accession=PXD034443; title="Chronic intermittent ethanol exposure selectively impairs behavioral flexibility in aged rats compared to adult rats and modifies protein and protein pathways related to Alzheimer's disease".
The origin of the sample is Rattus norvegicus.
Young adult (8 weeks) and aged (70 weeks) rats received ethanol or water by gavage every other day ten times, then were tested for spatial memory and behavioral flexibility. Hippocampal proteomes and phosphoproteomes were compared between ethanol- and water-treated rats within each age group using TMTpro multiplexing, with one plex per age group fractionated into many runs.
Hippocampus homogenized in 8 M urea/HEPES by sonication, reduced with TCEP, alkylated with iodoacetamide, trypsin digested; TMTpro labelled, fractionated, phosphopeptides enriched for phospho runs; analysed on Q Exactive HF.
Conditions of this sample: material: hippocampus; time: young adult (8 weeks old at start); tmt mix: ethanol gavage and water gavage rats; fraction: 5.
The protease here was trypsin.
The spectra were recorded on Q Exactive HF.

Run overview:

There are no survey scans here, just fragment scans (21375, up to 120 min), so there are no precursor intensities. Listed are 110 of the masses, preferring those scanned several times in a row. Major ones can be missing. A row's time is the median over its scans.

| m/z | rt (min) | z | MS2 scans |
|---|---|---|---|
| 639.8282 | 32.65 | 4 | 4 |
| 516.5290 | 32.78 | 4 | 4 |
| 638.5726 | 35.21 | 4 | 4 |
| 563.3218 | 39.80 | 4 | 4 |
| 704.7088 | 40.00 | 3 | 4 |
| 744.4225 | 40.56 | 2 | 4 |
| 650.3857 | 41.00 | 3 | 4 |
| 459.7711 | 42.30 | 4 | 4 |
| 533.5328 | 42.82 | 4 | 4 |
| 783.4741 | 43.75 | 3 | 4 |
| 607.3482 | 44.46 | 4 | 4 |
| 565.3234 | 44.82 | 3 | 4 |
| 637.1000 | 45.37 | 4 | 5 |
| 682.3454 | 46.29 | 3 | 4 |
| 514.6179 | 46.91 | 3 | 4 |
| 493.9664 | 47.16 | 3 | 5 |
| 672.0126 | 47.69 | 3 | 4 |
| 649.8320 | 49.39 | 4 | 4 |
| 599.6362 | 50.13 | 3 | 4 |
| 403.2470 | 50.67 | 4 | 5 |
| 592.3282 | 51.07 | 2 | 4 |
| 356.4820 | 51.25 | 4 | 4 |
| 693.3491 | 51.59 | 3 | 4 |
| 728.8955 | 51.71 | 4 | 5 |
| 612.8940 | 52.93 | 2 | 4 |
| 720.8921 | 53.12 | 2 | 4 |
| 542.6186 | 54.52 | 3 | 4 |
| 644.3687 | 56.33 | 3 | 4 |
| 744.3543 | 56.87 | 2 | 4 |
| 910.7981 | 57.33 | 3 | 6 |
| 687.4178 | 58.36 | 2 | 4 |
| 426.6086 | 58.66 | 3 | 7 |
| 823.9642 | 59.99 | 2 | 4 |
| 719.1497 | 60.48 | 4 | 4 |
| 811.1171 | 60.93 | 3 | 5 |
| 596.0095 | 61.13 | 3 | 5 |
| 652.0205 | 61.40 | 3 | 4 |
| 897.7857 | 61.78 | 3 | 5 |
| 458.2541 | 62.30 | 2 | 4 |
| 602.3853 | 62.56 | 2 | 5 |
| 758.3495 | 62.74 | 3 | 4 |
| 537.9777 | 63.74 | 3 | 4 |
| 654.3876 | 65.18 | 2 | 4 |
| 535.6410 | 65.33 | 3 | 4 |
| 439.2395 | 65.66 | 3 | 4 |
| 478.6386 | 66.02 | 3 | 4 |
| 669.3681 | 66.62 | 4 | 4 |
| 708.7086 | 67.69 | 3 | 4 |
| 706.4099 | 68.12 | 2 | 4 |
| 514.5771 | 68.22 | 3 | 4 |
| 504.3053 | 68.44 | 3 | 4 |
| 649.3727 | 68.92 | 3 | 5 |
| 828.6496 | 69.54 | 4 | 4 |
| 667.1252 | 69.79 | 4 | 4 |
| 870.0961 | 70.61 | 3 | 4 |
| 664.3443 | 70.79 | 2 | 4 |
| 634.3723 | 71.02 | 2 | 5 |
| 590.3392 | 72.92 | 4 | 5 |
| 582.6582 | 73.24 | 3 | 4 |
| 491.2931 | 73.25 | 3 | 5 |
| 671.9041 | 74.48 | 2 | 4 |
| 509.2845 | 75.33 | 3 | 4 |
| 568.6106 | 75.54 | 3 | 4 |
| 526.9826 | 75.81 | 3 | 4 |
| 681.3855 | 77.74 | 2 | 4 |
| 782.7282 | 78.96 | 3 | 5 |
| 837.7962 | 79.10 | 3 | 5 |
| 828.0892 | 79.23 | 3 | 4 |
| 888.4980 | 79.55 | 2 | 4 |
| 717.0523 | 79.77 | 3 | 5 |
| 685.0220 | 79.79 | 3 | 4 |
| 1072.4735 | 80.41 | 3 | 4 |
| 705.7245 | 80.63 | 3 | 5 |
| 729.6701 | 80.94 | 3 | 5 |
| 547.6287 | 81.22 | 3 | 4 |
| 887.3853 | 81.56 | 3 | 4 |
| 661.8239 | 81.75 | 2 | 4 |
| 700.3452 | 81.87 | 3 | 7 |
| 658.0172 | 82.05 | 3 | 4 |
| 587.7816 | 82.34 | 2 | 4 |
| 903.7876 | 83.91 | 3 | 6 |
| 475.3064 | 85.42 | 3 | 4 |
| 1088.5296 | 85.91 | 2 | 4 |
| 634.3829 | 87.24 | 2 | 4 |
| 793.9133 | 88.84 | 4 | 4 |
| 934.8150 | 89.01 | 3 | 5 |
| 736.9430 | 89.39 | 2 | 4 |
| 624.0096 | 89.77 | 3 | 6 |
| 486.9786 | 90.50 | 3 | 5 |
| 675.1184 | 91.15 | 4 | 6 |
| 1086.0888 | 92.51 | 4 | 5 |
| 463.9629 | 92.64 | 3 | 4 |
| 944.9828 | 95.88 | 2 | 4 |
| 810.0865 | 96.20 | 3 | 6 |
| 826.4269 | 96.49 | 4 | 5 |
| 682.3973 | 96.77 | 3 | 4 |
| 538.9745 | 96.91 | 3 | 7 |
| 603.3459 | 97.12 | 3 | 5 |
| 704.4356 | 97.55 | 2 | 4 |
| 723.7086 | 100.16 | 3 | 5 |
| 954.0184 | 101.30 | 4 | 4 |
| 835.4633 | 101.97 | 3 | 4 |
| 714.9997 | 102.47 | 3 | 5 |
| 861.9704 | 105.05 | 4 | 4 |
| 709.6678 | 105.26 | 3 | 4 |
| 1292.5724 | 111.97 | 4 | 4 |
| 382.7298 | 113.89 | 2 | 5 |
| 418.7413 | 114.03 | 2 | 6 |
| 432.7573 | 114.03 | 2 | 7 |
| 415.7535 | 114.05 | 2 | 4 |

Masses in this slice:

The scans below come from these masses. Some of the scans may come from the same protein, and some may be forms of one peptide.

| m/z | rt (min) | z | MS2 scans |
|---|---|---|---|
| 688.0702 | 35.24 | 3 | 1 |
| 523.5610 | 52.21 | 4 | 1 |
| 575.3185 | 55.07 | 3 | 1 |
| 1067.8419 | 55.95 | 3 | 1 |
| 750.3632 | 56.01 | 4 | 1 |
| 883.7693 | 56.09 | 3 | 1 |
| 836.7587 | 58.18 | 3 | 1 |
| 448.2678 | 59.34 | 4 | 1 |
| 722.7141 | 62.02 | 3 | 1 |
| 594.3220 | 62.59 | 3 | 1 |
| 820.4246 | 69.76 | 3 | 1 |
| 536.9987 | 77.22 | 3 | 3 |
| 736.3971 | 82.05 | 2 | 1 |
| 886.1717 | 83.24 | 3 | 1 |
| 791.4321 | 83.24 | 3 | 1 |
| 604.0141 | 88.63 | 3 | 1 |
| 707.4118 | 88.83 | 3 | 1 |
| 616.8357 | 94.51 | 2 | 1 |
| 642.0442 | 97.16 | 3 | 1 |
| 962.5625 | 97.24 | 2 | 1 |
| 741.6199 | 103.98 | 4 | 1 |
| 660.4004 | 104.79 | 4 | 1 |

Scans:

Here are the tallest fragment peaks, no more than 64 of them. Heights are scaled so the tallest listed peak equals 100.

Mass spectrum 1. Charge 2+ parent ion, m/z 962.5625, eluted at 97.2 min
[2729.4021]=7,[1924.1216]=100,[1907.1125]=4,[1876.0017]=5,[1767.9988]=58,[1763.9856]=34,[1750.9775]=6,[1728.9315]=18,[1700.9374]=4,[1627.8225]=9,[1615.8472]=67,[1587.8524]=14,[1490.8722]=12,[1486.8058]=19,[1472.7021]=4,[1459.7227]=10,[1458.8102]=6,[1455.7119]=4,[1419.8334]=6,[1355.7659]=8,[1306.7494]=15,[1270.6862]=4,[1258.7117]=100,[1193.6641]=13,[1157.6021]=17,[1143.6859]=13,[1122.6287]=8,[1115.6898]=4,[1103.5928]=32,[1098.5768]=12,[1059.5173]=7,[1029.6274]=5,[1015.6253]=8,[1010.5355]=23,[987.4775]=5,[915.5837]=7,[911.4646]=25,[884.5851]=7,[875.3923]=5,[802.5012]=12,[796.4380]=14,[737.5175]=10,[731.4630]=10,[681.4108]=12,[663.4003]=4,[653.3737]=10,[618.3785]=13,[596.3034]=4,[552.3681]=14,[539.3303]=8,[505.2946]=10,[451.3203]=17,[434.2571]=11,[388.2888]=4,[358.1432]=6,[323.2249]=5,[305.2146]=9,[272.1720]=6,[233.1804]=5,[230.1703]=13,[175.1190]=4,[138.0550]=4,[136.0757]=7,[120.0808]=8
Fragment ions: {"y1 +R": 175.12, "y2 +P": 272.17, "y5 +PGI": 539.33, "y6 +N": 653.37, "y10": 1122.63, "y11 +A": 1193.66, "y12 +L": 1306.75, "y13 +I": 1419.83, "y14 +A": 1490.87, "b1 +(tmtpro)-E": 434.26, "b2 +A": 505.29, "b3 +I": 618.38, "b4 +L": 731.46, "b5 +A": 802.50, "b6 +L": 915.58, "b7 +N": 1029.63, "prec": 1924.12, "intact tag": 305.21}
Ranking:
* (tmtpro)-EAILALNIENPGIPR [confident]
Source protein: Semaphorin-4A (Sema4a, A6J676)
Likely co-fragmented peptide: (tmtpro)-K(tmtpro)FMQDPMEIFVDDETK(tmtpro) (3+, m/z 962.51): y1 451.32, y2 552.37, y3 681.41, y4 796.44, b2 884.59, y5 911.46, y6 1010.54, b3 1015.63, b4 1143.69, y7 1157.60, b5 1258.71, y8 1270.69, b6 1355.77, b7 1486.81, b8 1615.85, y11 1627.82, b9 1728.93, b10 1876.00

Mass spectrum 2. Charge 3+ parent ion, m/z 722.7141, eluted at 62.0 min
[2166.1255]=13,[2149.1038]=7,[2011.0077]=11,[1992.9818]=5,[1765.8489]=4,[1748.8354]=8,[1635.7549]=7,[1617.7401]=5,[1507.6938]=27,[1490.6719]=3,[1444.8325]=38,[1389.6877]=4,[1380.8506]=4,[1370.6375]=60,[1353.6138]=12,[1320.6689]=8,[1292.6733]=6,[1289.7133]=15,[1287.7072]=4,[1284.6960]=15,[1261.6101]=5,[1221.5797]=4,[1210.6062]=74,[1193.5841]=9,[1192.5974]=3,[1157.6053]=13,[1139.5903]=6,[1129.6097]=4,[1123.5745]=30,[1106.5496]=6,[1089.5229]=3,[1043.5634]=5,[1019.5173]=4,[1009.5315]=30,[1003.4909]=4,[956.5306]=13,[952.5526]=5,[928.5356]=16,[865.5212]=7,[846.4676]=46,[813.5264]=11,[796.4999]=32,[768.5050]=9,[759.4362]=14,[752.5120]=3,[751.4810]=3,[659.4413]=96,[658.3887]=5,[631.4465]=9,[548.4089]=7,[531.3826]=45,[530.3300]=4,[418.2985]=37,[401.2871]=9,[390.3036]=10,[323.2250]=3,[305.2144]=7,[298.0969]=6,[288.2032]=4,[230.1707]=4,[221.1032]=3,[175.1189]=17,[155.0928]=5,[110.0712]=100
Fragment ions: {"y1 +R": 175.12, "y2 +L": 288.20, "y3 +L": 401.29, "y4 +E": 530.33, "y5 +Q": 658.39, "y6 +T": 759.44, "y7 +S": 846.47, "y8 +Y": 1009.53, "y9 +N": 1123.57, "y10 +S": 1210.61, "y11 +C(cam)": 1370.64, "y12 +H": 1507.69, "y13 +Q": 1635.75, "y14 +I": 1748.84, "b1 +(tmtpro)-I": 418.30, "b2 +I": 531.38, "b3 +Q": 659.44, "b4 +H": 796.50, "b5 +C(cam)": 956.53, "b6 +S": 1043.56, "b7 +N": 1157.61, "b8 +Y": 1320.67, "b12": 1765.85, "y9-NH3": 1106.55, "y10-H2O": 1192.60, "y10-NH3": 1193.58, "y11-NH3": 1353.61, "y12-NH3": 1490.67, "y13-H2O": 1617.74, "b7-H2O": 1139.59, "b9-H2O": 1389.69, "a1": 390.30, "a3": 631.45, "a4": 768.51, "a5": 928.54, "a7": 1129.61, "a8": 1292.67, "prec": 2166.13, "int. HC(cam)": 298.10, "immonium H": 110.07, "intact tag": 305.21}
Ranking:
* (tmtpro)-IIQHC(cam)SNYSTQELLR [confident]
Source protein: Dynamin-1-like protein (Dnm1l, O35303)

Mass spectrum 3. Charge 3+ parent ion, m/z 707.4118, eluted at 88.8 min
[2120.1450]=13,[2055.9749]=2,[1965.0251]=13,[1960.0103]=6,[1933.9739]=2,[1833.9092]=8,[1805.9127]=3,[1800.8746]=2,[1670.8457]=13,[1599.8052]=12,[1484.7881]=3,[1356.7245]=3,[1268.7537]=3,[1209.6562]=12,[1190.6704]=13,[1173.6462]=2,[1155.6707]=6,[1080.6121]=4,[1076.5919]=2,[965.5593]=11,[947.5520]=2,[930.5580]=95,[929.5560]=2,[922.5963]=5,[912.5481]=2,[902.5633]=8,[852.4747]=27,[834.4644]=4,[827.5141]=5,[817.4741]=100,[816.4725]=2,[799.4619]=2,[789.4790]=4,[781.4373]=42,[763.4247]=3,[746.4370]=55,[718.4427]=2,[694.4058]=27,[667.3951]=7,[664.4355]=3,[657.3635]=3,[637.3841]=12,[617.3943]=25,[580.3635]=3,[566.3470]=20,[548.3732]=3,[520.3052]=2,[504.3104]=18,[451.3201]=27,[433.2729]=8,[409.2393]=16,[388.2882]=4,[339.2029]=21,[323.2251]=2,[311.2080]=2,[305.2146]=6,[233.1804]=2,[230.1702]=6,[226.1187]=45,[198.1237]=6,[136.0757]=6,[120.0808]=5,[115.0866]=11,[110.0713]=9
Fragment ions: {"y1 +K(tmtpro)": 451.32, "y2 +D": 566.35, "y3 +A": 637.38, "y4 +G": 694.41, "y5 +S": 781.44, "y6 +A": 852.47, "y7 +L": 965.56, "y9 +PQ": 1190.67, "b1 +(tmtpro)-Q": 433.27, "b2 +A": 504.31, "b3 +L": 617.39, "b4 +E": 746.44, "b5 +A": 817.47, "b6 +L": 930.56, "b8 +PQ": 1155.67, "b9 +L": 1268.75, "y5-H2O": 763.42, "y6-H2O": 834.46, "y7-H2O": 947.55, "y8-NH3": 1076.59, "y9-NH3": 1173.65, "b5-H2O": 799.46, "b6-H2O": 912.55, "a4": 718.44, "a5": 789.48, "a6": 902.56, "int. PQ-CO": 198.12, "int. PQ": 226.12, "int. LPQ": 339.20, "intact tag": 305.21}
Ranking:
* (tmtpro)-QALEALPQLASGADK(tmtpro) [confident]
Source protein: Exocyst complex component 2 (Exoc2, O54921)

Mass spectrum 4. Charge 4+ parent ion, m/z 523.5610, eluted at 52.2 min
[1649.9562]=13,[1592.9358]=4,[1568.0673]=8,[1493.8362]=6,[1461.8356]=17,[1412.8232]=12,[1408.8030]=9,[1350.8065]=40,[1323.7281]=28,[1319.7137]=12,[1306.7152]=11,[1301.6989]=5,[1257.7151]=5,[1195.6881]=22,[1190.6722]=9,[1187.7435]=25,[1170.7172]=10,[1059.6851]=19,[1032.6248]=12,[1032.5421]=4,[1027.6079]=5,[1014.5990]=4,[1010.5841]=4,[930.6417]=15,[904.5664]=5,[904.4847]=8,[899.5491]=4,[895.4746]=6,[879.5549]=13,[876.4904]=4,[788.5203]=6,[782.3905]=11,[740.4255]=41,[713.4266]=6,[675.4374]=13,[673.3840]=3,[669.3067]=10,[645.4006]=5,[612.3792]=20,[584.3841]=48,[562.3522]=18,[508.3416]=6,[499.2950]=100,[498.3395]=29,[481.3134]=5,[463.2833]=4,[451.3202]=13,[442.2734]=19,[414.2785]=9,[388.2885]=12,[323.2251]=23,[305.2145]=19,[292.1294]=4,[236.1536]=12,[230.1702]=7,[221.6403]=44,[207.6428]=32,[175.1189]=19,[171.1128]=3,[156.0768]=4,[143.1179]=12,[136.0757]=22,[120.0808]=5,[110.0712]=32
Fragment ions: {"y1 +R": 175.12, "y4 +PLL": 498.34, "y5 +K(tmtpro)": 930.64, "y6 +E": 1059.69, "y7 +Q": 1187.74, "y8 +Y": 1350.81, "y9(2+) +E": 740.43, "y10 +I": 1592.94, "y11 +G": 1649.96, "b1 +(tmtpro)-H": 442.27, "b1(2+)": 221.64, "b2 +G": 499.30, "b3 +I": 612.38, "b5 +EY": 904.48, "b6 +Q": 1032.54, "y4-NH3": 481.31, "y7-NH3": 1170.72, "y9-H2O": 1461.84, "a1": 414.28, "a3": 584.38, "a5": 876.49, "int. GI-CO": 143.12, "int. GI": 171.11, "int. YQ": 292.13, "immonium H": 110.07, "immonium Y": 136.08, "intact tag": 305.21}
Ranking:
* (tmtpro)-HGIEYQEK(tmtpro)PLLR [confident]
Source protein: Acyl-CoA 6-desaturase (Fads2, Q9Z122)
Likely co-fragmented peptide: (tmtpro)-GTVIIIANHGDR (3+, m/z 523.97): b2 463.28, b3 562.35, y6 669.31, b4 675.44, y7 782.39, b5 788.52, y8 895.47

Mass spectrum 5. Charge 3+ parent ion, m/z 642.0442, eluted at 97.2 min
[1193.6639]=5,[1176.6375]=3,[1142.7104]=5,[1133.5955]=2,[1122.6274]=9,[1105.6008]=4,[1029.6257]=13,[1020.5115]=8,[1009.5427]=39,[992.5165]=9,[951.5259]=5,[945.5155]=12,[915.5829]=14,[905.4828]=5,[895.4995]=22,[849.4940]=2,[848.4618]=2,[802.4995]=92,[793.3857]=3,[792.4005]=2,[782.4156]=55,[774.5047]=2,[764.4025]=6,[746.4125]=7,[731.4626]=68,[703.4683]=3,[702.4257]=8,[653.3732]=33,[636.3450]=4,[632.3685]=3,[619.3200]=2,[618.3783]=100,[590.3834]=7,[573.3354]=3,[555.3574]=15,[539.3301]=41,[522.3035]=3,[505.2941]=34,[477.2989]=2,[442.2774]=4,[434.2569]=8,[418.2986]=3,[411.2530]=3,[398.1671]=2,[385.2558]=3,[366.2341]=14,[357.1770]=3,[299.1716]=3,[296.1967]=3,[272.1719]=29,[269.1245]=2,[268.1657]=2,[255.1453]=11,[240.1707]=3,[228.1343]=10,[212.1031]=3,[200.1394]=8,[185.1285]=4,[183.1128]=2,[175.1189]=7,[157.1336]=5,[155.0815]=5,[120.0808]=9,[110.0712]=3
Same neutral mass as scan 1, in a different charge state and at about the same time. Recurring here: that scan's b6, b7, y1, y2, y5, y6, y10 and y11.
Fragment ions: {"y1 +R": 175.12, "y2 +P": 272.17, "y3 +I": 385.26, "y4 +G": 442.28, "y5 +P": 539.33, "y6 +N": 653.37, "y7 +E": 782.42, "y8 +I": 895.50, "y9 +N": 1009.54, "y10 +L": 1122.63, "y11 +A": 1193.66, "b1 +(tmtpro)-E": 434.26, "b2 +A": 505.29, "b3 +I": 618.38, "b4 +L": 731.46, "b5 +A": 802.50, "b6 +L": 915.58, "b7 +N": 1029.63, "b8 +I": 1142.71, "y2-NH3": 255.15, "y5-NH3": 522.30, "y6-NH3": 636.35, "y7-H2O": 764.40, "y9-NH3": 992.52, "y10-NH3": 1105.60, "y11-NH3": 1176.64, "a2": 477.30, "a3": 590.38, "a4": 703.47, "a5": 774.50, "int. PG": 155.08, "int. AI-CO": 157.13, "int. AI": 185.13, "int. LN-CO": 200.14, "int. NP": 212.10, "int. LN": 228.13, "int. PGI": 268.17, "int. NPG": 269.12, "int. ALN": 299.17, "int. NIE": 357.18, "int. ENPG": 398.17}
Ranking:
* (tmtpro)-EAILALNIENPGIPR [confident]
Source protein: Semaphorin-4A (Sema4a, A6J676)

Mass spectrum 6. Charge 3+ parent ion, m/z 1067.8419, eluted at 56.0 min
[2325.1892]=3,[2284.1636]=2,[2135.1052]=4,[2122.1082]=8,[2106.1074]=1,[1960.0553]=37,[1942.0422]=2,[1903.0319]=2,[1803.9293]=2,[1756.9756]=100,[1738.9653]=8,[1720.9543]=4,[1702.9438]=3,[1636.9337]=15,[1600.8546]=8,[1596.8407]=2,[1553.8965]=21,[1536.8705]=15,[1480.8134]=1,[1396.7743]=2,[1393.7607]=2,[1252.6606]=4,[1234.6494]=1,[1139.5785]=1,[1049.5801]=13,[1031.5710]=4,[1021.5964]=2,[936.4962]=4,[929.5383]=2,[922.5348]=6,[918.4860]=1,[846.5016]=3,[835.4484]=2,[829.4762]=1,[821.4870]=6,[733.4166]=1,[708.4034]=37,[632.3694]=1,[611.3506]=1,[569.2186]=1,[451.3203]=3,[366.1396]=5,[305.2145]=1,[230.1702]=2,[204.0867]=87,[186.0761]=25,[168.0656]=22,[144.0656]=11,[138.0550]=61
Fragment ions: {"y1 +K(tmtpro)": 451.32, "y2 +C(cam)": 611.35, "y3 +P": 708.40, "y4 +L": 821.49, "y5 +T": 922.53, "y6 +V": 1021.60, "b4": 632.37, "b5 +T": 733.42, "b6 +L": 846.50, "b6-NH3": 829.48, "ox HexNAc fragment": 138.06, "ox HexNAc fragment": 144.07, "ox HexNAc-2H2O": 168.07, "ox HexNAc-H2O": 186.08, "ox HexNAc": 204.09, "ox HexHexNAc": 366.14, "Y0": 1553.90, "Y1": 1756.98, "Y1+Fuc": 1903.03, "Y2": 1960.06, "Y2+Fuc": 2106.11, "Y3": 2122.11, "Y4": 2284.16, "intact tag": 305.21}
Ranking:
* (tmtpro)-GGN(HexNAc5Hex3Fuc1)VTLPC(cam)K(tmtpro) [fairly confident]
Source protein: Hyaluronan and proteoglycan link protein 1 (Hapln1, P03994)

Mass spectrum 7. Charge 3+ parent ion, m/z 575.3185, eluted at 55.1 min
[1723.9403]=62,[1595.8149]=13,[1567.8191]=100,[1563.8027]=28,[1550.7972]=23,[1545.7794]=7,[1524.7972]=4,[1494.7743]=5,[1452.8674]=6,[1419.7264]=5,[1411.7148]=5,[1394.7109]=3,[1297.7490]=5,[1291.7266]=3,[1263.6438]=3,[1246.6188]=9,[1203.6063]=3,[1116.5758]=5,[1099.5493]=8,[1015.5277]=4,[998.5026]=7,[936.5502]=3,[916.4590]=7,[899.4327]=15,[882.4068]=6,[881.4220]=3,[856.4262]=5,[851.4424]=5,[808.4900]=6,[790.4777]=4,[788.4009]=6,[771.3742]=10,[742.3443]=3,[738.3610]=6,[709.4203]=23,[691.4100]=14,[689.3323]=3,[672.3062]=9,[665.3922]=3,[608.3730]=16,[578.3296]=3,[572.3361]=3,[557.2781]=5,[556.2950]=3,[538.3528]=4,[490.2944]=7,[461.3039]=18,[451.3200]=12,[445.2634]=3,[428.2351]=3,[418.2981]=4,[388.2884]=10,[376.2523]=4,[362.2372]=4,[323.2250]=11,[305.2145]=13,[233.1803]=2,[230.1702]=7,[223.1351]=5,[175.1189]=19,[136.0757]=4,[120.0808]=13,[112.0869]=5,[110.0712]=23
Fragment ions: {"y1 +R": 175.12, "y3 +NR": 445.26, "y3(2+)": 223.14, "y5 +DE": 689.33, "y6 +V": 788.40, "y7 +Q": 916.46, "y8 +V": 1015.53, "y9 +T": 1116.58, "y10 +F": 1263.64, "b1 +(tmtpro)-G": 362.24, "b2 +V": 461.30, "b3 +F": 608.37, "b4 +T": 709.42, "b5 +V": 808.49, "b6 +Q": 936.55, "y3-NH3": 428.24, "y4-H2O": 556.30, "y4-NH3": 557.28, "y5-NH3": 672.31, "y6-NH3": 771.37, "y7-NH3": 899.43, "y8-NH3": 998.50, "y9-NH3": 1099.55, "y10-NH3": 1246.62, "b4-H2O": 691.41, "b5-H2O": 790.48, "prec": 1723.94, "immonium R-NH3": 112.09, "immonium F": 120.08, "intact tag": 305.21}
Ranking:
* (tmtpro)-GVFTVQVDENRR [confident]
Source protein: Laminin subunit alpha 2 (Lama2, A0A8I5ZPP7)

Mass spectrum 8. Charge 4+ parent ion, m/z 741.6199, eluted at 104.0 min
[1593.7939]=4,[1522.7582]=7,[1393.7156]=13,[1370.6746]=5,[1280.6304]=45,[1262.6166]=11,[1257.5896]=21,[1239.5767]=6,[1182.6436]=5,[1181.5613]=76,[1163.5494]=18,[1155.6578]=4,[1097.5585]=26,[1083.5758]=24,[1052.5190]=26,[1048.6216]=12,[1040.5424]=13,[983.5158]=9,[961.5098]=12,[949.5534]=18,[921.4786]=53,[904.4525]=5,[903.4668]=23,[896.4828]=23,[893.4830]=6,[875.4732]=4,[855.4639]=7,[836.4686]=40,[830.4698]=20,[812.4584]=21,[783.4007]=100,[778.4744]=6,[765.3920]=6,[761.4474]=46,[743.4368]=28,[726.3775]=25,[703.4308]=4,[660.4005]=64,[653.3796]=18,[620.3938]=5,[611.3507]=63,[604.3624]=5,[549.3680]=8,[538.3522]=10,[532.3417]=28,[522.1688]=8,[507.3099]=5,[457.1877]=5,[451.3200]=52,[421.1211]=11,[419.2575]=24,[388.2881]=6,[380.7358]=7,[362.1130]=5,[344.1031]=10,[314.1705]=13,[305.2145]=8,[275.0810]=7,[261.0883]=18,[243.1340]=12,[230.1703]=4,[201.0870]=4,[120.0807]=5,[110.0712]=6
Fragment ions: {"y1 +K(tmtpro)": 451.32, "y2 +C(cam)": 611.35, "y3 +D": 726.38, "y4 +G": 783.40, "y5 +L": 896.48, "y6 +S": 983.52, "y7 +G": 1040.54, "y8 +G": 1097.56, "y9 +C(cam)": 1257.59, "y10 +L": 1370.67, "b1 +(tmtpro)-N": 419.26, "b2 +L": 532.34, "b3 +Q": 660.40, "b4 +T": 761.45, "b5 +C(cam)": 921.48, "b6 +M": 1052.52, "b7 +E": 1181.56, "b8 +V": 1280.63, "b9 +L": 1393.72, "b10 +E": 1522.76, "b11 +A": 1593.79, "y4-H2O": 765.39, "y9-H2O": 1239.58, "b4-H2O": 743.44, "b5-H2O": 903.47, "b5-NH3": 904.45, "b7-H2O": 1163.55, "b8-H2O": 1262.62, "a5": 893.48, "int. EA": 201.09, "int. LE": 243.13, "int. ME": 261.09, "int. C(cam)GG": 275.08, "int. LEA": 314.17, "int. C(cam)GGS": 362.11, "int. C(cam)ME": 421.12, "int. TC(cam)ME": 522.17, "intact tag": 305.21}
Ranking:
* (tmtpro)-NLQTC(cam)MEVLEALC(cam)GGSLGDC(cam)K(tmtpro) [confident]
Source protein: N(alpha)-acetyltransferase 15, NatA auxiliary subunit (Naa15, D3ZD89)

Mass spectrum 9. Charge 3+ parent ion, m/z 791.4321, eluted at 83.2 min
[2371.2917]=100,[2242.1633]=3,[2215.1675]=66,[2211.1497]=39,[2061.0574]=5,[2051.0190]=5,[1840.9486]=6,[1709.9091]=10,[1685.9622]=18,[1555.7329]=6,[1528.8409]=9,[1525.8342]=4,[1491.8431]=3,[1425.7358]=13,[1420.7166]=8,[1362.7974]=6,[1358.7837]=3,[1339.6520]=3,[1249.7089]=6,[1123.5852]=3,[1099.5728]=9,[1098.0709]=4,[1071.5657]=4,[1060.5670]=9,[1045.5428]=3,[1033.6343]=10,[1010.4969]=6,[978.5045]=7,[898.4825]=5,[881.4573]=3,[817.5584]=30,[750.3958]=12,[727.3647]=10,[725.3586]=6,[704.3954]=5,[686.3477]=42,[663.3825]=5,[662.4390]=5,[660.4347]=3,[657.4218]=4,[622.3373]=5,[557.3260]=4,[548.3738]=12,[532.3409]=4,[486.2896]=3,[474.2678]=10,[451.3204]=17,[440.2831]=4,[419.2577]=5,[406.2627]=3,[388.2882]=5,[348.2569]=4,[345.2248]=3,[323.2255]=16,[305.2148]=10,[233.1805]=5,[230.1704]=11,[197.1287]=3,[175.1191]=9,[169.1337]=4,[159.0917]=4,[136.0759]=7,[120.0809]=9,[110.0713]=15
Fragment ions: {"y1 +K(tmtpro)": 451.32, "y2 +P": 548.37, "y4 +IR": 817.56, "y6 +TD": 1033.63, "y8 +TD": 1249.71, "y9 +L": 1362.80, "y10 +E": 1491.84, "y12 +SM": 1709.91, "y13 +M": 1840.95, "b1 +(tmtpro)-N": 419.26, "b2 +L": 532.34, "b3 +M": 663.38, "b5 +SM": 881.46, "b6 +E": 1010.50, "b7 +L": 1123.59, "b9 +TD": 1339.65, "b11 +TD": 1555.73, "intact tag": 305.21}
Ranking:
* (tmtpro)-NLMSMELTDTDIRPK(tmtpro) [confident]
Source protein: RING-type E3 ubiquitin transferase (Dzip3, D4A1V8)

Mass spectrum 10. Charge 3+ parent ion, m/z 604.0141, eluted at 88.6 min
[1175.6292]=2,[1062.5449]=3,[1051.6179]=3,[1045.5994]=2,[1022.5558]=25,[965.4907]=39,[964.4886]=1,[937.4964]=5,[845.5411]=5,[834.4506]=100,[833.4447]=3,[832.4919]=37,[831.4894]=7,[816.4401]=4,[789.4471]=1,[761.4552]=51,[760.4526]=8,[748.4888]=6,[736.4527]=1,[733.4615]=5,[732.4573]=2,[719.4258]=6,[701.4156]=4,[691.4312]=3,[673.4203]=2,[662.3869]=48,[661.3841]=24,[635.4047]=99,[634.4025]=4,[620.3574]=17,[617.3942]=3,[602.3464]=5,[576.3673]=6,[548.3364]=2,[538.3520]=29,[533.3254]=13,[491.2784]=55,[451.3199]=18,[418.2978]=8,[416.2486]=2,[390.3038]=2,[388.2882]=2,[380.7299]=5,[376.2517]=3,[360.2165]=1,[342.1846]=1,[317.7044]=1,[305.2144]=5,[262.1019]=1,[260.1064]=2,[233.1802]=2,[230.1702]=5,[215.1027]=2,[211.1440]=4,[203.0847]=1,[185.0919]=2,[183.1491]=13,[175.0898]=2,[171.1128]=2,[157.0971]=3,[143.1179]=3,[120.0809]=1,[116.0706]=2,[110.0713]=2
Fragment ions: {"y1 +K(tmtpro)": 451.32, "y2 +S": 538.35, "y3 +P": 635.40, "y4 +L": 748.49, "y5 +P": 845.54, "b1 +(tmtpro)-L": 418.30, "b2 +D": 533.33, "b3 +S": 620.36, "b4 +V": 719.43, "b5 +D": 834.45, "b6 +M": 965.49, "b7 +P": 1062.54, "b8 +L": 1175.63, "y3-H2O": 617.39, "b3-H2O": 602.35, "b4-H2O": 701.42, "b5-H2O": 816.44, "a1": 390.30, "a4": 691.43, "a6": 937.50, "int. PS-CO": 157.10, "int. PL-CO": 183.15, "int. PS": 185.09, "int. PL": 211.14, "int. VD": 215.10, "int. MPL": 342.18, "intact tag": 305.21}
Ranking:
* (tmtpro)-LDSVDMPLPSK(tmtpro) [confident]
Source protein: Disks large-associated protein 4 (Dlgap4, P97839)

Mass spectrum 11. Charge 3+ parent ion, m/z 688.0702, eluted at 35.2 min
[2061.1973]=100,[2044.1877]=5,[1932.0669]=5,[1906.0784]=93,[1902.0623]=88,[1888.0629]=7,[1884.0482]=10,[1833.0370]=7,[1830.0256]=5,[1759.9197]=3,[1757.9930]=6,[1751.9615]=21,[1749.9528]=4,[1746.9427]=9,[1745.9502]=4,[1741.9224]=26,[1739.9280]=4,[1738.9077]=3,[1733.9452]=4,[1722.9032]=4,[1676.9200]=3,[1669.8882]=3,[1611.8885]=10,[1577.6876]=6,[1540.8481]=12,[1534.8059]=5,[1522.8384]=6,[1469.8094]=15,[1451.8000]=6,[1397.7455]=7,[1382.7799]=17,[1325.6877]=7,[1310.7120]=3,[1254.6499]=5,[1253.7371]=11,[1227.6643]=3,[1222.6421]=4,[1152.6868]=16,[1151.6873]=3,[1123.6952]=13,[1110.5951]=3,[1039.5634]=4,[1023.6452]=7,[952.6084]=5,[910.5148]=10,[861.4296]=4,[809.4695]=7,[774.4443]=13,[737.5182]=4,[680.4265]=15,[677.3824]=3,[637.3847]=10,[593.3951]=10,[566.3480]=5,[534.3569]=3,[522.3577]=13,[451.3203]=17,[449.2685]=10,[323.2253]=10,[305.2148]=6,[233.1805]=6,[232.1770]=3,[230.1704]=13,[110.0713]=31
Fragment ions: {"y1 +K(tmtpro)": 451.32, "y2 +A": 522.36, "y3 +A": 593.40, "y4 +S": 680.43, "y5 +E": 809.47, "y6 +T": 910.51, "y7 +E": 1039.56, "y8 +A": 1110.60, "y10 +GS": 1254.65, "y11 +A": 1325.69, "b1 +(tmtpro)-K(tmtpro)": 737.52, "b4 +AGS": 952.61, "b5 +A": 1023.65, "b6 +E": 1152.69, "b7 +T": 1253.74, "b8 +E": 1382.78, "b9 +S": 1469.81, "b10 +A": 1540.85, "b11 +A": 1611.89, "b9-H2O": 1451.80, "b10-H2O": 1522.84, "intact tag": 305.21}
Ranking:
* (tmtpro)-K(tmtpro)AGSAETESAAK(tmtpro) [confident]
Source protein: Neuromodulin (Gap43, P07936)

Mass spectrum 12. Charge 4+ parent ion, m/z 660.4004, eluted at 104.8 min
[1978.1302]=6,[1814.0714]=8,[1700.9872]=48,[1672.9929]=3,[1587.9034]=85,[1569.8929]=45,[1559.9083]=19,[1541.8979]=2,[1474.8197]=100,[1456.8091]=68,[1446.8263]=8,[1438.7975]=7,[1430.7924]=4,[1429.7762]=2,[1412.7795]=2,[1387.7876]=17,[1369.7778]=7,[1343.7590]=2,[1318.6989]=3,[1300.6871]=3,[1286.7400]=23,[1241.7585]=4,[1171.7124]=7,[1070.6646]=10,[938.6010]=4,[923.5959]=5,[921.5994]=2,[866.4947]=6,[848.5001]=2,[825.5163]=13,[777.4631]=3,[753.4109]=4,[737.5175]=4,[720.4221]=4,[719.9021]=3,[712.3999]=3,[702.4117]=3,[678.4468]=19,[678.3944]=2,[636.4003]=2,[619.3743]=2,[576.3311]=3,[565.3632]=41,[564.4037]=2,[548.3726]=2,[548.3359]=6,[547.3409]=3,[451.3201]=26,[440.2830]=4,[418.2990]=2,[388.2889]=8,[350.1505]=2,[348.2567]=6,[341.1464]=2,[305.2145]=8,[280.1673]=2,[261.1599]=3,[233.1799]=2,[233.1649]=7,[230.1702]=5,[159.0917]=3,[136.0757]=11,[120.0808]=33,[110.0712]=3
Fragment ions: {"y1 +K(tmtpro)": 451.32, "y2 +N": 565.36, "y3 +L": 678.45, "y4 +F": 825.52, "y5 +L": 938.60, "b1 +(tmtpro)-K(tmtpro)": 737.52, "b2 +W": 923.60, "b3 +F": 1070.66, "b4 +T": 1171.71, "b5 +D": 1286.74, "b6 +T": 1387.79, "b7 +S": 1474.82, "b8 +I": 1587.90, "b9 +I": 1700.99, "b10 +L": 1814.07, "y2-NH3": 548.34, "b6-H2O": 1369.78, "b7-H2O": 1456.81, "b8-H2O": 1569.89, "a7": 1446.83, "a8": 1559.91, "a9": 1672.99, "int. LF-CO": 233.16, "int. LF": 261.16, "immonium F": 120.08, "immonium W": 159.09, "intact tag": 305.21}
Ranking:
* (tmtpro)-K(tmtpro)WFTDTSIILFLNK(tmtpro) [confident]
Source protein: Guanine nucleotide-binding protein G(i) subunit alpha-1 (Gnai1, P10824) (or a close relative)

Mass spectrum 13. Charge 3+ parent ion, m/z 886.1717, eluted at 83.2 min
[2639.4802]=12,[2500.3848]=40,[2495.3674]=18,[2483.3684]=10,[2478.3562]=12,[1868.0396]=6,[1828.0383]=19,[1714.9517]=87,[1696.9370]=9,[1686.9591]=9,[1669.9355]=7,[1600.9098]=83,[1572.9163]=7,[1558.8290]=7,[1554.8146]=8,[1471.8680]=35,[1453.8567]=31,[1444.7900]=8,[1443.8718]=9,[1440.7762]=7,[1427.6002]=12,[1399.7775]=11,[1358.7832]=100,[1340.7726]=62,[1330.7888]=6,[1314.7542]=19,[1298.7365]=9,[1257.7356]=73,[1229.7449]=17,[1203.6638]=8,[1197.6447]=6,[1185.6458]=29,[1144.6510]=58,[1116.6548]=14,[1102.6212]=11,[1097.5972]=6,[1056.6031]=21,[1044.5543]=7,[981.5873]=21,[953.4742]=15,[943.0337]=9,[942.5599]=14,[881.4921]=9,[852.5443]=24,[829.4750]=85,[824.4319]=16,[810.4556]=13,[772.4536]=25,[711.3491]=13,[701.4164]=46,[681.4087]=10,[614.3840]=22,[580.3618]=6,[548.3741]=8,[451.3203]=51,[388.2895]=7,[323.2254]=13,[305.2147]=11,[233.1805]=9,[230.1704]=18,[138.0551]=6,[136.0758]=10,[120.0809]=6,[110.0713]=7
Fragment ions: {"y1 +K(tmtpro)": 451.32, "y2 +Y": 614.38, "y3 +S": 701.42, "y4 +A": 772.45, "y5 +G": 829.48, "y6 +L": 942.56, "y7 +N": 1056.60, "y8 +E": 1185.65, "y9 +I": 1298.74, "y10 +T": 1399.78, "b2 +(tmtpro)-K(tmtpro)D": 852.54, "b3 +E": 981.59, "b4 +Y": 1144.65, "b5 +I": 1257.74, "b6 +T": 1358.78, "b7 +I": 1471.87, "b8 +E": 1600.91, "b9 +N": 1714.95, "b10 +L": 1828.04, "b11(2+) +G": 943.03, "b6-H2O": 1340.77, "b7-H2O": 1453.86, "b9-H2O": 1696.94, "b11-NH3": 1868.04, "a4": 1116.65, "a5": 1229.74, "a6": 1330.79, "a7": 1443.87, "a8": 1572.92, "a9": 1686.96, "immonium Y": 136.08, "intact tag": 305.21}
Ranking:
* (tmtpro)-K(tmtpro)DEYITIENLGASYK(tmtpro) [confident]
Source protein: RING-type E3 ubiquitin transferase (Dzip3, D4A1V8)

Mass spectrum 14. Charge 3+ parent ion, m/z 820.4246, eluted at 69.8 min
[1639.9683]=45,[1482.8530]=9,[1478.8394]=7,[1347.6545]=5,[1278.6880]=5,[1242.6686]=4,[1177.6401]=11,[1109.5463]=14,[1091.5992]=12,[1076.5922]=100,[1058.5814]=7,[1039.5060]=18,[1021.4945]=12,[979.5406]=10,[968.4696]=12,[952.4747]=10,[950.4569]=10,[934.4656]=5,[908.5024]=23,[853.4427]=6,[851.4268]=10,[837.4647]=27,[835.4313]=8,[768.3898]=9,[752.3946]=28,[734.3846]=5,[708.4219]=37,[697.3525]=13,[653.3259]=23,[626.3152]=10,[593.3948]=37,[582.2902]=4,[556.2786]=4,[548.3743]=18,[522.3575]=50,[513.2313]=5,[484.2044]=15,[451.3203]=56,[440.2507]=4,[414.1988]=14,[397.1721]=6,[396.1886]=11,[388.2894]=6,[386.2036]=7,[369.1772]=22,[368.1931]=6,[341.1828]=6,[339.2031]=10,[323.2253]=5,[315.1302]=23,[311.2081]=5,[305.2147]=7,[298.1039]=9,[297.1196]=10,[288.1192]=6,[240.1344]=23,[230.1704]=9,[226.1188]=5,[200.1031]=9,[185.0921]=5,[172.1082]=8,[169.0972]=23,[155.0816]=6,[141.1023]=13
Fragment ions: {"y1 +K(tmtpro)": 451.32, "y2 +A": 522.36, "y3 +A": 593.39, "y4 +D": 708.42, "y5 +E": 837.46, "y6 +A": 908.50, "y7 +A": 979.54, "y8 +P": 1076.59, "y9 +T": 1177.64, "y10 +T": 1278.69, "b2 +QA": 200.10, "b3 +D": 315.13, "b4 +V": 414.20, "b6 +PA": 582.29, "b7 +A": 653.33, "b8 +V": 752.39, "b9 +T": 853.44, "b10 +D": 968.47, "b11 +A": 1039.51, "y8-H2O": 1058.58, "b3-H2O": 297.12, "b3-NH3": 298.10, "b4-H2O": 396.19, "b4-NH3": 397.17, "b8-H2O": 734.38, "b9-H2O": 835.43, "b10-H2O": 950.46, "b11-H2O": 1021.49, "a2": 172.11, "a4": 386.20, "int. PA-CO": 141.10, "int. PA": 169.10, "int. PAA": 240.13, "int. TDA": 288.12, "int. VPAA": 339.20, "int. TPAA": 341.18, "int. PAAE": 369.18, "int. PAAVT": 440.25, "int. PAAED": 484.20, "intact tag": 305.21}
Ranking:
* QADVPAAVTDAAATTPAAEDAAK(tmtpro) [confident]
Source protein: Neuromodulin (Gap43, P07936)

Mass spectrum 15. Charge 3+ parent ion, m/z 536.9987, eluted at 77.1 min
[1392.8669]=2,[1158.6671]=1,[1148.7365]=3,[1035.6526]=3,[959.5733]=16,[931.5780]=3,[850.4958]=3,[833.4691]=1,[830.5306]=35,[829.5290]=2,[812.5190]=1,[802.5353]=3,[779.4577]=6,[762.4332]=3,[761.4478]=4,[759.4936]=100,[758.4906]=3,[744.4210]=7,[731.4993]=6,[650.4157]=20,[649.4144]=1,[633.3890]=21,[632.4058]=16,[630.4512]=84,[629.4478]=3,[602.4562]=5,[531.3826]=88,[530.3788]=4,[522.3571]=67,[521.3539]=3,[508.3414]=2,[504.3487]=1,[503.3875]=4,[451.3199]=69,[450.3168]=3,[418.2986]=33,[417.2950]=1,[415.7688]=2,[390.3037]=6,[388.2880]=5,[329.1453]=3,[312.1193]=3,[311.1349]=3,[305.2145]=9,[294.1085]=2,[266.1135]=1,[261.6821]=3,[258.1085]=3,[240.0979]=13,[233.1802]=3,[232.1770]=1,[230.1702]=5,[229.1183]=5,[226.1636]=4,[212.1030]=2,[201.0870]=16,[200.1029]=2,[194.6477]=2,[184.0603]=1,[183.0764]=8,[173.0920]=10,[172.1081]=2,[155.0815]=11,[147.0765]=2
Fragment ions: {"y1 +K(tmtpro)": 451.32, "y1(2+)": 226.16, "y2 +A": 522.36, "y2(2+)": 261.68, "y3 +Q": 650.42, "y4 +E": 779.46, "y5 +A": 850.50, "b1 +(tmtpro)-L": 418.30, "b2 +L": 531.38, "b3 +V": 630.45, "b4 +E": 759.49, "b5 +A": 830.53, "b6 +E": 959.57, "b8 +QA": 1158.67, "y2-H2O": 504.35, "y3-H2O": 632.41, "y3-NH3": 633.39, "y4-H2O": 761.45, "y4-NH3": 762.43, "y5-NH3": 833.47, "b5-H2O": 812.52, "a1": 390.30, "a2": 503.39, "a3": 602.46, "a4": 731.50, "a5": 802.54, "a6": 931.58, "int. QA-CO": 172.11, "int. EA-CO": 173.09, "int. EA-H2O": 183.08, "int. QA": 200.10, "int. EA": 201.09, "int. VE": 229.12, "int. EQ-H2O": 240.10, "int. EQ": 258.11, "int. AEQ-H2O": 311.13, "int. AEQ": 329.15, "intact tag": 305.21}
Ranking:
* (tmtpro)-LLVEAEQAK(tmtpro) [confident]
Source protein: Hyaluronan and proteoglycan link protein 1 (Hapln1, P03994)

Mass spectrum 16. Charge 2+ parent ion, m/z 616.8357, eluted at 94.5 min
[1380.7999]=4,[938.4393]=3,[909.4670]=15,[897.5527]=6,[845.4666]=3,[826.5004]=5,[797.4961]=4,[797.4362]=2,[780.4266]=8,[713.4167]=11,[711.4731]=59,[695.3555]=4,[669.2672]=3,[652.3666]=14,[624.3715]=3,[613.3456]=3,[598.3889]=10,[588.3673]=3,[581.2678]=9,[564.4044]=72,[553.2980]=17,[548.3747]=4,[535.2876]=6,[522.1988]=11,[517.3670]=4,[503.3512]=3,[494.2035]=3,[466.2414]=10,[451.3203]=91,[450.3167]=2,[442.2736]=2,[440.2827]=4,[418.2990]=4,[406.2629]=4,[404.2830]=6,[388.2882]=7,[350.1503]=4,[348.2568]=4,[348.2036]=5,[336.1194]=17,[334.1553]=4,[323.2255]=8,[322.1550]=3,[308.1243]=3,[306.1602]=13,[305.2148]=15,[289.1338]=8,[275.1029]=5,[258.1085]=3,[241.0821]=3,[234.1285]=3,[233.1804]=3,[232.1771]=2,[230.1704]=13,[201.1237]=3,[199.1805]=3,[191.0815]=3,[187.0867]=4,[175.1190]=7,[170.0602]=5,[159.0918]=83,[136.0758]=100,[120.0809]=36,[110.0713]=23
Fragment ions: {"y1 +K(tmtpro)": 451.32, "y2 +L": 564.40, "y3 +F": 711.47, "y4 +W": 897.55, "b3 +DGY": 336.12, "b4 +W": 522.20, "b5 +F": 669.27, "a3": 308.12, "a4": 494.20, "int. WF-CO": 306.16, "int. YW-CO": 322.16, "int. WF": 334.16, "int. YW": 350.15, "immonium F": 120.08, "immonium Y": 136.08, "immonium W": 159.09, "intact tag": 305.21}
Ranking:
* DGYWFLK(tmtpro) [fairly confident]
Source protein: Disks large-associated protein 4 (Dlgap4, P97839)

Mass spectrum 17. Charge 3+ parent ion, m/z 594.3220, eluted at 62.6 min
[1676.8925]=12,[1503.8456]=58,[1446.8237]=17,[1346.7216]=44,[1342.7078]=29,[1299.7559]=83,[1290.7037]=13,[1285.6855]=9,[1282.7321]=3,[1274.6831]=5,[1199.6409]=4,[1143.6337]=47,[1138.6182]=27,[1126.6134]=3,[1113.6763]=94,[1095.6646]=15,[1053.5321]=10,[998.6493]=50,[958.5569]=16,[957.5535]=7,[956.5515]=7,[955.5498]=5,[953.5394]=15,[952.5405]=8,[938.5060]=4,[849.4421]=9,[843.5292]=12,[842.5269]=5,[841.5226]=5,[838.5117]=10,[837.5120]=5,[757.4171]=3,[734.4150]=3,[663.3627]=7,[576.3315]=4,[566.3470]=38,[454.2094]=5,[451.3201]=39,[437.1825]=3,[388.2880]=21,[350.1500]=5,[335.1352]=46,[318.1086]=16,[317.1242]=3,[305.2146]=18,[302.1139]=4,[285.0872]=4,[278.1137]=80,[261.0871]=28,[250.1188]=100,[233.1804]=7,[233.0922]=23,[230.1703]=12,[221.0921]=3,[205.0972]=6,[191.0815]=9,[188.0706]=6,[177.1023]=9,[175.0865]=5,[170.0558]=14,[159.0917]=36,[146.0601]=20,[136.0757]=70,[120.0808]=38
Fragment ions: {"y1 +K(tmtpro)": 451.32, "y2 +D": 566.35, "y3 +K(tmtpro)": 998.65, "y4 +D": 1113.68, "y5 +W": 1299.76, "y6 +F": 1446.82, "y7 +G": 1503.85, "b2 +NY": 278.11, "b3 +G": 335.14, "y4-H2O": 1095.66, "y5-NH3": 1282.73, "b2-NH3": 261.09, "b3-H2O": 317.12, "b3-NH3": 318.11, "a2": 250.12, "int. GF-CO": 177.10, "int. GF": 205.10, "int. YG": 221.09, "int. WD": 302.11, "int. DK(tmtpro)D": 663.36, "int. WDK(tmtpro)": 734.42, "int. WDK(tmtpro)D": 849.44, "immonium F": 120.08, "immonium Y": 136.08, "immonium W": 159.09, "intact tag": 305.21}
Ranking:
* NYGFWDK(tmtpro)DK(tmtpro) [confident]
Source protein: Hyaluronan and proteoglycan link protein 1 (Hapln1, P03994)

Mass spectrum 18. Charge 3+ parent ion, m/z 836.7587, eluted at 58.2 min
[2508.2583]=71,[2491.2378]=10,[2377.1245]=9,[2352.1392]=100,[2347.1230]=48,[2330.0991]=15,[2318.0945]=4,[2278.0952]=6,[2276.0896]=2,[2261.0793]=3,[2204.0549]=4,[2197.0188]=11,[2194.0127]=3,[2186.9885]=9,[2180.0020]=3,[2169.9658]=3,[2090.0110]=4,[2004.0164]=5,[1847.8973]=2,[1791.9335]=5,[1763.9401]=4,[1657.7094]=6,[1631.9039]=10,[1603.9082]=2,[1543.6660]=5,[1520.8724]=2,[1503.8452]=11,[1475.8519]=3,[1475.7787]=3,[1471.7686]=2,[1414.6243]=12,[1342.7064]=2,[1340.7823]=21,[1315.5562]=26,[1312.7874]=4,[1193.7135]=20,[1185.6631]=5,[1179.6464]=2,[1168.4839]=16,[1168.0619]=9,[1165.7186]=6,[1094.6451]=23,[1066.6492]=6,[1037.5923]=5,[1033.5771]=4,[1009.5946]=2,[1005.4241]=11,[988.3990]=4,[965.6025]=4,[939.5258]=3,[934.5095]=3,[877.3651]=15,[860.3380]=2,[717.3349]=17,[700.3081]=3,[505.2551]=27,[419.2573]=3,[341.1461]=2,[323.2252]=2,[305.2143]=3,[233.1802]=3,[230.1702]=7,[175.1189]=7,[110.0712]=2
Fragment ions: {"y1 +R": 175.12, "y4 +QMA": 505.26, "y6 +PD": 717.33, "y7 +C(cam)": 877.37, "y8 +Q": 1005.42, "y9 +Y": 1168.48, "y10 +F": 1315.56, "y11 +V": 1414.62, "y12 +E": 1543.67, "y13 +N": 1657.71, "y14 +K(tmtpro)": 2090.01, "b1 +(tmtpro)-N": 419.26, "b3 +K(tmtpro)N": 965.60, "b4 +E": 1094.65, "b5 +V": 1193.71, "b6 +F": 1340.78, "b7 +Y": 1503.85, "b8 +Q": 1631.90, "b9 +C(cam)": 1791.93, "b11 +PD": 2004.02, "y6-NH3": 700.31, "y7-NH3": 860.34, "y8-NH3": 988.40, "a4": 1066.65, "a5": 1165.72, "a6": 1312.79, "a7": 1475.85, "a8": 1603.91, "a9": 1763.94, "prec": 2508.26, "int. PDQ": 341.15, "intact tag": 305.21}
Ranking:
* (tmtpro)-NK(tmtpro)NEVFYQC(cam)PDQMAR [confident]
Source protein: F-box only protein 3 (Fbxo3, D4ABP9)

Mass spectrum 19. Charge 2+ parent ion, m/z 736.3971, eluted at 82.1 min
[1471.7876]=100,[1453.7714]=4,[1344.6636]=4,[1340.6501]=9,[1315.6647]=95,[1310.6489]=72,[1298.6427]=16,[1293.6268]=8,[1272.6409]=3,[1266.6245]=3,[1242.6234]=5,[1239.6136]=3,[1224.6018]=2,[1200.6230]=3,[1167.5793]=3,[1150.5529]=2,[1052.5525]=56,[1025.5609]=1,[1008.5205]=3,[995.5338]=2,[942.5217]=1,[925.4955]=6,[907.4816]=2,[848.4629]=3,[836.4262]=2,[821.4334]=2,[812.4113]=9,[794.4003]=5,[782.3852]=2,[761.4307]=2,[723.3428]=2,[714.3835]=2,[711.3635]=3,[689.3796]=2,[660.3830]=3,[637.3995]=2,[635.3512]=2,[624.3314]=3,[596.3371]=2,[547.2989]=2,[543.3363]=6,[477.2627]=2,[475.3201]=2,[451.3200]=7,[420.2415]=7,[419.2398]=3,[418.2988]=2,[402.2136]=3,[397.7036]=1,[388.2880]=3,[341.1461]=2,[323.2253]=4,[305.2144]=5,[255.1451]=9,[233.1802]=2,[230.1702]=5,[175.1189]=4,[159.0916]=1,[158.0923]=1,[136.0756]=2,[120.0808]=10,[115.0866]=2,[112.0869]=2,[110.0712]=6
Fragment ions: {"y1 +R": 175.12, "y3 +FP": 419.24, "y4 +Q": 547.30, "y5 +L": 660.38, "y6 +T": 761.43, "y7 +S": 848.46, "y8 +F": 995.53, "y9 +G": 1052.55, "b1 +(tmtpro)-D": 420.24, "b2 +G": 477.26, "b3 +F": 624.33, "b4 +S": 711.36, "b5 +T": 812.41, "b6 +L": 925.50, "b8 +QF": 1200.62, "y1-NH3": 158.09, "y2-NH3": 255.15, "y3-NH3": 402.21, "b5-H2O": 794.40, "b6-H2O": 907.48, "a3": 596.34, "prec": 1471.79, "immonium R-NH3": 112.09, "immonium F": 120.08, "intact tag": 305.21}
Ranking:
* (tmtpro)-DGFSTLQFPR [confident]
Source protein: Disks large-associated protein 4 (Dlgap4, P97839)

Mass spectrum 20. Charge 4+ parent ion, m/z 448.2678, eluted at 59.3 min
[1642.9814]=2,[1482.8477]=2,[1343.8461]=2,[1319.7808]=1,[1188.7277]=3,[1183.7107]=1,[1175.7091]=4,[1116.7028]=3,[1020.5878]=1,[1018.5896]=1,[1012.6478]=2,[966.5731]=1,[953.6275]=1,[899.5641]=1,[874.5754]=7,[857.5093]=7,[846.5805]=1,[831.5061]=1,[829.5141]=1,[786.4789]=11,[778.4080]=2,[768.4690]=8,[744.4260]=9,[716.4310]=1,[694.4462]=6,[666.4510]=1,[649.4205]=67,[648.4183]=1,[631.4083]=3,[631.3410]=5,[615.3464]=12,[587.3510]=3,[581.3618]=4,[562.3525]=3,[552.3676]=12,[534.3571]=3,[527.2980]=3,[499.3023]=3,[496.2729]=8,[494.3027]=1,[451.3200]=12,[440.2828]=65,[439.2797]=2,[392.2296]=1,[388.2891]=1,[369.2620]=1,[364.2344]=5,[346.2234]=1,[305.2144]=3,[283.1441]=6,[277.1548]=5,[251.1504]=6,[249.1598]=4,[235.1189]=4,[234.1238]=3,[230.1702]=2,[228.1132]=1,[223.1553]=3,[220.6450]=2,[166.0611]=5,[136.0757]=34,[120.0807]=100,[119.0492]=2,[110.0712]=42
Fragment ions: {"y1 +K(tmtpro)": 451.32, "y2 +T": 552.37, "y3 +P": 649.42, "y4 +H": 786.48, "y5 +I": 899.56, "y6 +L": 1012.65, "y7 +Y": 1175.71, "b2 +(tmtpro)-FY": 615.35, "b3 +Y": 778.41, "y2-H2O": 534.36, "y3-H2O": 631.41, "y4-H2O": 768.47, "a2": 587.35, "int. IH-CO": 223.16, "int. HP": 235.12, "int. YL-CO": 249.16, "int. IH": 251.15, "int. YL": 277.15, "int. LIH": 364.23, "int. YLIH": 527.30, "immonium H": 110.07, "immonium F": 120.08, "immonium Y": 136.08, "intact tag": 305.21}
Ranking:
* (tmtpro)-FYYLIHPTK(tmtpro) [confident]
Source protein: Hyaluronan and proteoglycan link protein 1 (Hapln1, P03994)

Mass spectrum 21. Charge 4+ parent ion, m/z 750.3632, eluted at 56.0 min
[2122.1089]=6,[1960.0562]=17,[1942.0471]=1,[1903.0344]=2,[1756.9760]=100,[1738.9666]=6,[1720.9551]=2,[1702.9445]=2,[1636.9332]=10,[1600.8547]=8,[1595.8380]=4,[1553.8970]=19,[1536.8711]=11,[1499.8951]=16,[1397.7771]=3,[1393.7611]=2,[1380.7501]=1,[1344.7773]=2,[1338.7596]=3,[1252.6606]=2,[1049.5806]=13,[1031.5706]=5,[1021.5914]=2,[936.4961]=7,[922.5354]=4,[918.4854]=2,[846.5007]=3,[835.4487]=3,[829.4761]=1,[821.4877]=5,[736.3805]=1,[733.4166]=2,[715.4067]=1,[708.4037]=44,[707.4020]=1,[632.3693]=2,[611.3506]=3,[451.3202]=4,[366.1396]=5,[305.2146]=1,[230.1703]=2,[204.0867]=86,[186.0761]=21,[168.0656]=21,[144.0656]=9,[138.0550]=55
Fragment ions: {"y1 +K(tmtpro)": 451.32, "y2 +C(cam)": 611.35, "y3 +P": 708.40, "y4 +L": 821.49, "y5 +T": 922.54, "b4": 632.37, "b5 +T": 733.42, "b6 +L": 846.50, "b5-H2O": 715.41, "b6-NH3": 829.48, "ox HexNAc fragment": 138.06, "ox HexNAc fragment": 144.07, "ox HexNAc-2H2O": 168.07, "ox HexNAc-H2O": 186.08, "ox HexNAc": 204.09, "ox HexHexNAc": 366.14, "Y0": 1553.90, "Y1": 1756.98, "Y1+Fuc": 1903.03, "Y2": 1960.06, "Y3": 2122.11, "intact tag": 305.21}
Ranking:
* (tmtpro)-GGN(HexNAc4Hex3Fuc1)VTLPC(cam)K(tmtpro) [fairly confident]
Source protein: Hyaluronan and proteoglycan link protein 1 (Hapln1, P03994)

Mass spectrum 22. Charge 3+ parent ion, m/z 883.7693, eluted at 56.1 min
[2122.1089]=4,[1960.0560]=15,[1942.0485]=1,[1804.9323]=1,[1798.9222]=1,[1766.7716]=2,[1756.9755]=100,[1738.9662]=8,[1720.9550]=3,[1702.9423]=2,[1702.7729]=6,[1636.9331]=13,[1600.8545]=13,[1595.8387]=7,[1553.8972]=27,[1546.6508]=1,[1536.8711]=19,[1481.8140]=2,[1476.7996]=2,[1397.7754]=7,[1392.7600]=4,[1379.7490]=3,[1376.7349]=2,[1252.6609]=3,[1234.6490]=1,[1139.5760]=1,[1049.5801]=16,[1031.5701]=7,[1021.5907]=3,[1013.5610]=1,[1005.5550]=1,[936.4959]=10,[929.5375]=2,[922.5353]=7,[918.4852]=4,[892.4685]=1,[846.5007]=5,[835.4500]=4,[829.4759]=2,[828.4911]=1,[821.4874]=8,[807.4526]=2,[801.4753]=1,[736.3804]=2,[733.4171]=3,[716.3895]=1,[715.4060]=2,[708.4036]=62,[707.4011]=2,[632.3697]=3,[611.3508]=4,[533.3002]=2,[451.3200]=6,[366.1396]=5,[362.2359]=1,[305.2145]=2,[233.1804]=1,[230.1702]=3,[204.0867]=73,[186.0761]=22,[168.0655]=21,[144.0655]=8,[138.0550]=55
Fragment ions: {"y1 +K(tmtpro)": 451.32, "y2 +C(cam)": 611.35, "y3 +P": 708.40, "y4 +L": 821.49, "y5 +T": 922.54, "b1 +(tmtpro)-G": 362.24, "b3 +GN": 533.30, "b4 +V": 632.37, "b5 +T": 733.42, "b6 +L": 846.50, "b5-H2O": 715.41, "b5-NH3": 716.39, "b6-H2O": 828.49, "b6-NH3": 829.48, "ox HexNAc fragment": 138.06, "ox HexNAc fragment": 144.07, "ox HexNAc-2H2O": 168.07, "ox HexNAc-H2O": 186.08, "ox HexNAc": 204.09, "ox HexHexNAc": 366.14, "Y0": 1553.90, "Y1": 1756.98, "Y2": 1960.06, "Y3": 2122.11, "intact tag": 305.21}
Ranking:
* (tmtpro)-GGN(HexNAc3Hex3)VTLPC(cam)K(tmtpro) [fairly confident]
Source protein: Hyaluronan and proteoglycan link protein 1 (Hapln1, P03994)

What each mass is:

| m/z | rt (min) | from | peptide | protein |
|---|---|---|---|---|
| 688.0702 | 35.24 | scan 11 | (tmtpro)-K(tmtpro)AGSAETESAAK(tmtpro) | Gap43 |
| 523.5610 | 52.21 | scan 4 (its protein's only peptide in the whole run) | (tmtpro)-HGIEYQEK(tmtpro)PLLR | Fads2 (rests on one peptide) |
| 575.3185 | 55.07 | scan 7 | (tmtpro)-GVFTVQVDENRR | Lama2 |
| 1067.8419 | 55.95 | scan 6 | (tmtpro)-GGN(HexNAc5Hex3Fuc1)VTLPC(cam)K(tmtpro) | Hapln1 |
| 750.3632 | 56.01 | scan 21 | (tmtpro)-GGN(HexNAc4Hex3Fuc1)VTLPC(cam)K(tmtpro) | Hapln1 |
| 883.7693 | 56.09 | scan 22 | (tmtpro)-GGN(HexNAc3Hex3)VTLPC(cam)K(tmtpro) | Hapln1 |
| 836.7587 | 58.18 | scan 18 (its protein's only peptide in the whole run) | (tmtpro)-NK(tmtpro)NEVFYQC(cam)PDQMAR | Fbxo3 (rests on one peptide) |
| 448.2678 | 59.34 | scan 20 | (tmtpro)-FYYLIHPTK(tmtpro) | Hapln1 |
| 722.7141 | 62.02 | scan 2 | (tmtpro)-IIQHC(cam)SNYSTQELLR | Dnm1l |
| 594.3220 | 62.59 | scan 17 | NYGFWDK(tmtpro)DK(tmtpro) | Hapln1 |
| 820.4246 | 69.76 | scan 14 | QADVPAAVTDAAATTPAAEDAAK(tmtpro) | Gap43 |
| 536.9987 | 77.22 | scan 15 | (tmtpro)-LLVEAEQAK(tmtpro) | Hapln1 |
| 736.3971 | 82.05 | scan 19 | (tmtpro)-DGFSTLQFPR | Dlgap4 |
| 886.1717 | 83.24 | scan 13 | (tmtpro)-K(tmtpro)DEYITIENLGASYK(tmtpro) | Dzip3 |
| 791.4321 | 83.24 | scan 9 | (tmtpro)-NLMSMELTDTDIRPK(tmtpro) | Dzip3 |
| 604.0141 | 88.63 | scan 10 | (tmtpro)-LDSVDMPLPSK(tmtpro) | Dlgap4 |
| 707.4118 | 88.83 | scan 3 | (tmtpro)-QALEALPQLASGADK(tmtpro) | Exoc2 |
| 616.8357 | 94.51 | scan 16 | DGYWFLK(tmtpro) | Dlgap4 |
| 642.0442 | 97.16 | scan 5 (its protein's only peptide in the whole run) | (tmtpro)-EAILALNIENPGIPR | Sema4a (rests on one peptide) |
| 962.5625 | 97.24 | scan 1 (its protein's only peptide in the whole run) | (tmtpro)-EAILALNIENPGIPR | Sema4a (rests on one peptide) |
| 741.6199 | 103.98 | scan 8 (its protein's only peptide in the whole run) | (tmtpro)-NLQTC(cam)MEVLEALC(cam)GGSLGDC(cam)K(tmtpro) | Naa15 (rests on one peptide) |
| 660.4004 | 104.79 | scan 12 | (tmtpro)-K(tmtpro)WFTDTSIILFLNK(tmtpro) | Gnai1 (or a close relative) |

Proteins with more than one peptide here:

- Scans 6, 15, 17, 20, 21 and 22: 4 peptides of Hyaluronan and proteoglycan link protein 1 (Hapln1, P03994). These scans cover residues 40-48, 54-62, 237-245 and 261-269 of its 354 residues.
- Scans 9 and 13: 2 peptides of RING-type E3 ubiquitin transferase (Dzip3, D4A1V8). These scans cover residues 344-373 of its 1204 residues.
- Scans 10, 16 and 19: 3 peptides of Disks large-associated protein 4 (Dlgap4, P97839). These scans cover residues 117-126, 419-429 and 803-809 of its 992 residues.
- Scans 11 and 14: 2 peptides of Neuromodulin (Gap43, P07936). These scans cover residues 125-136 and 158-180 of its 226 residues.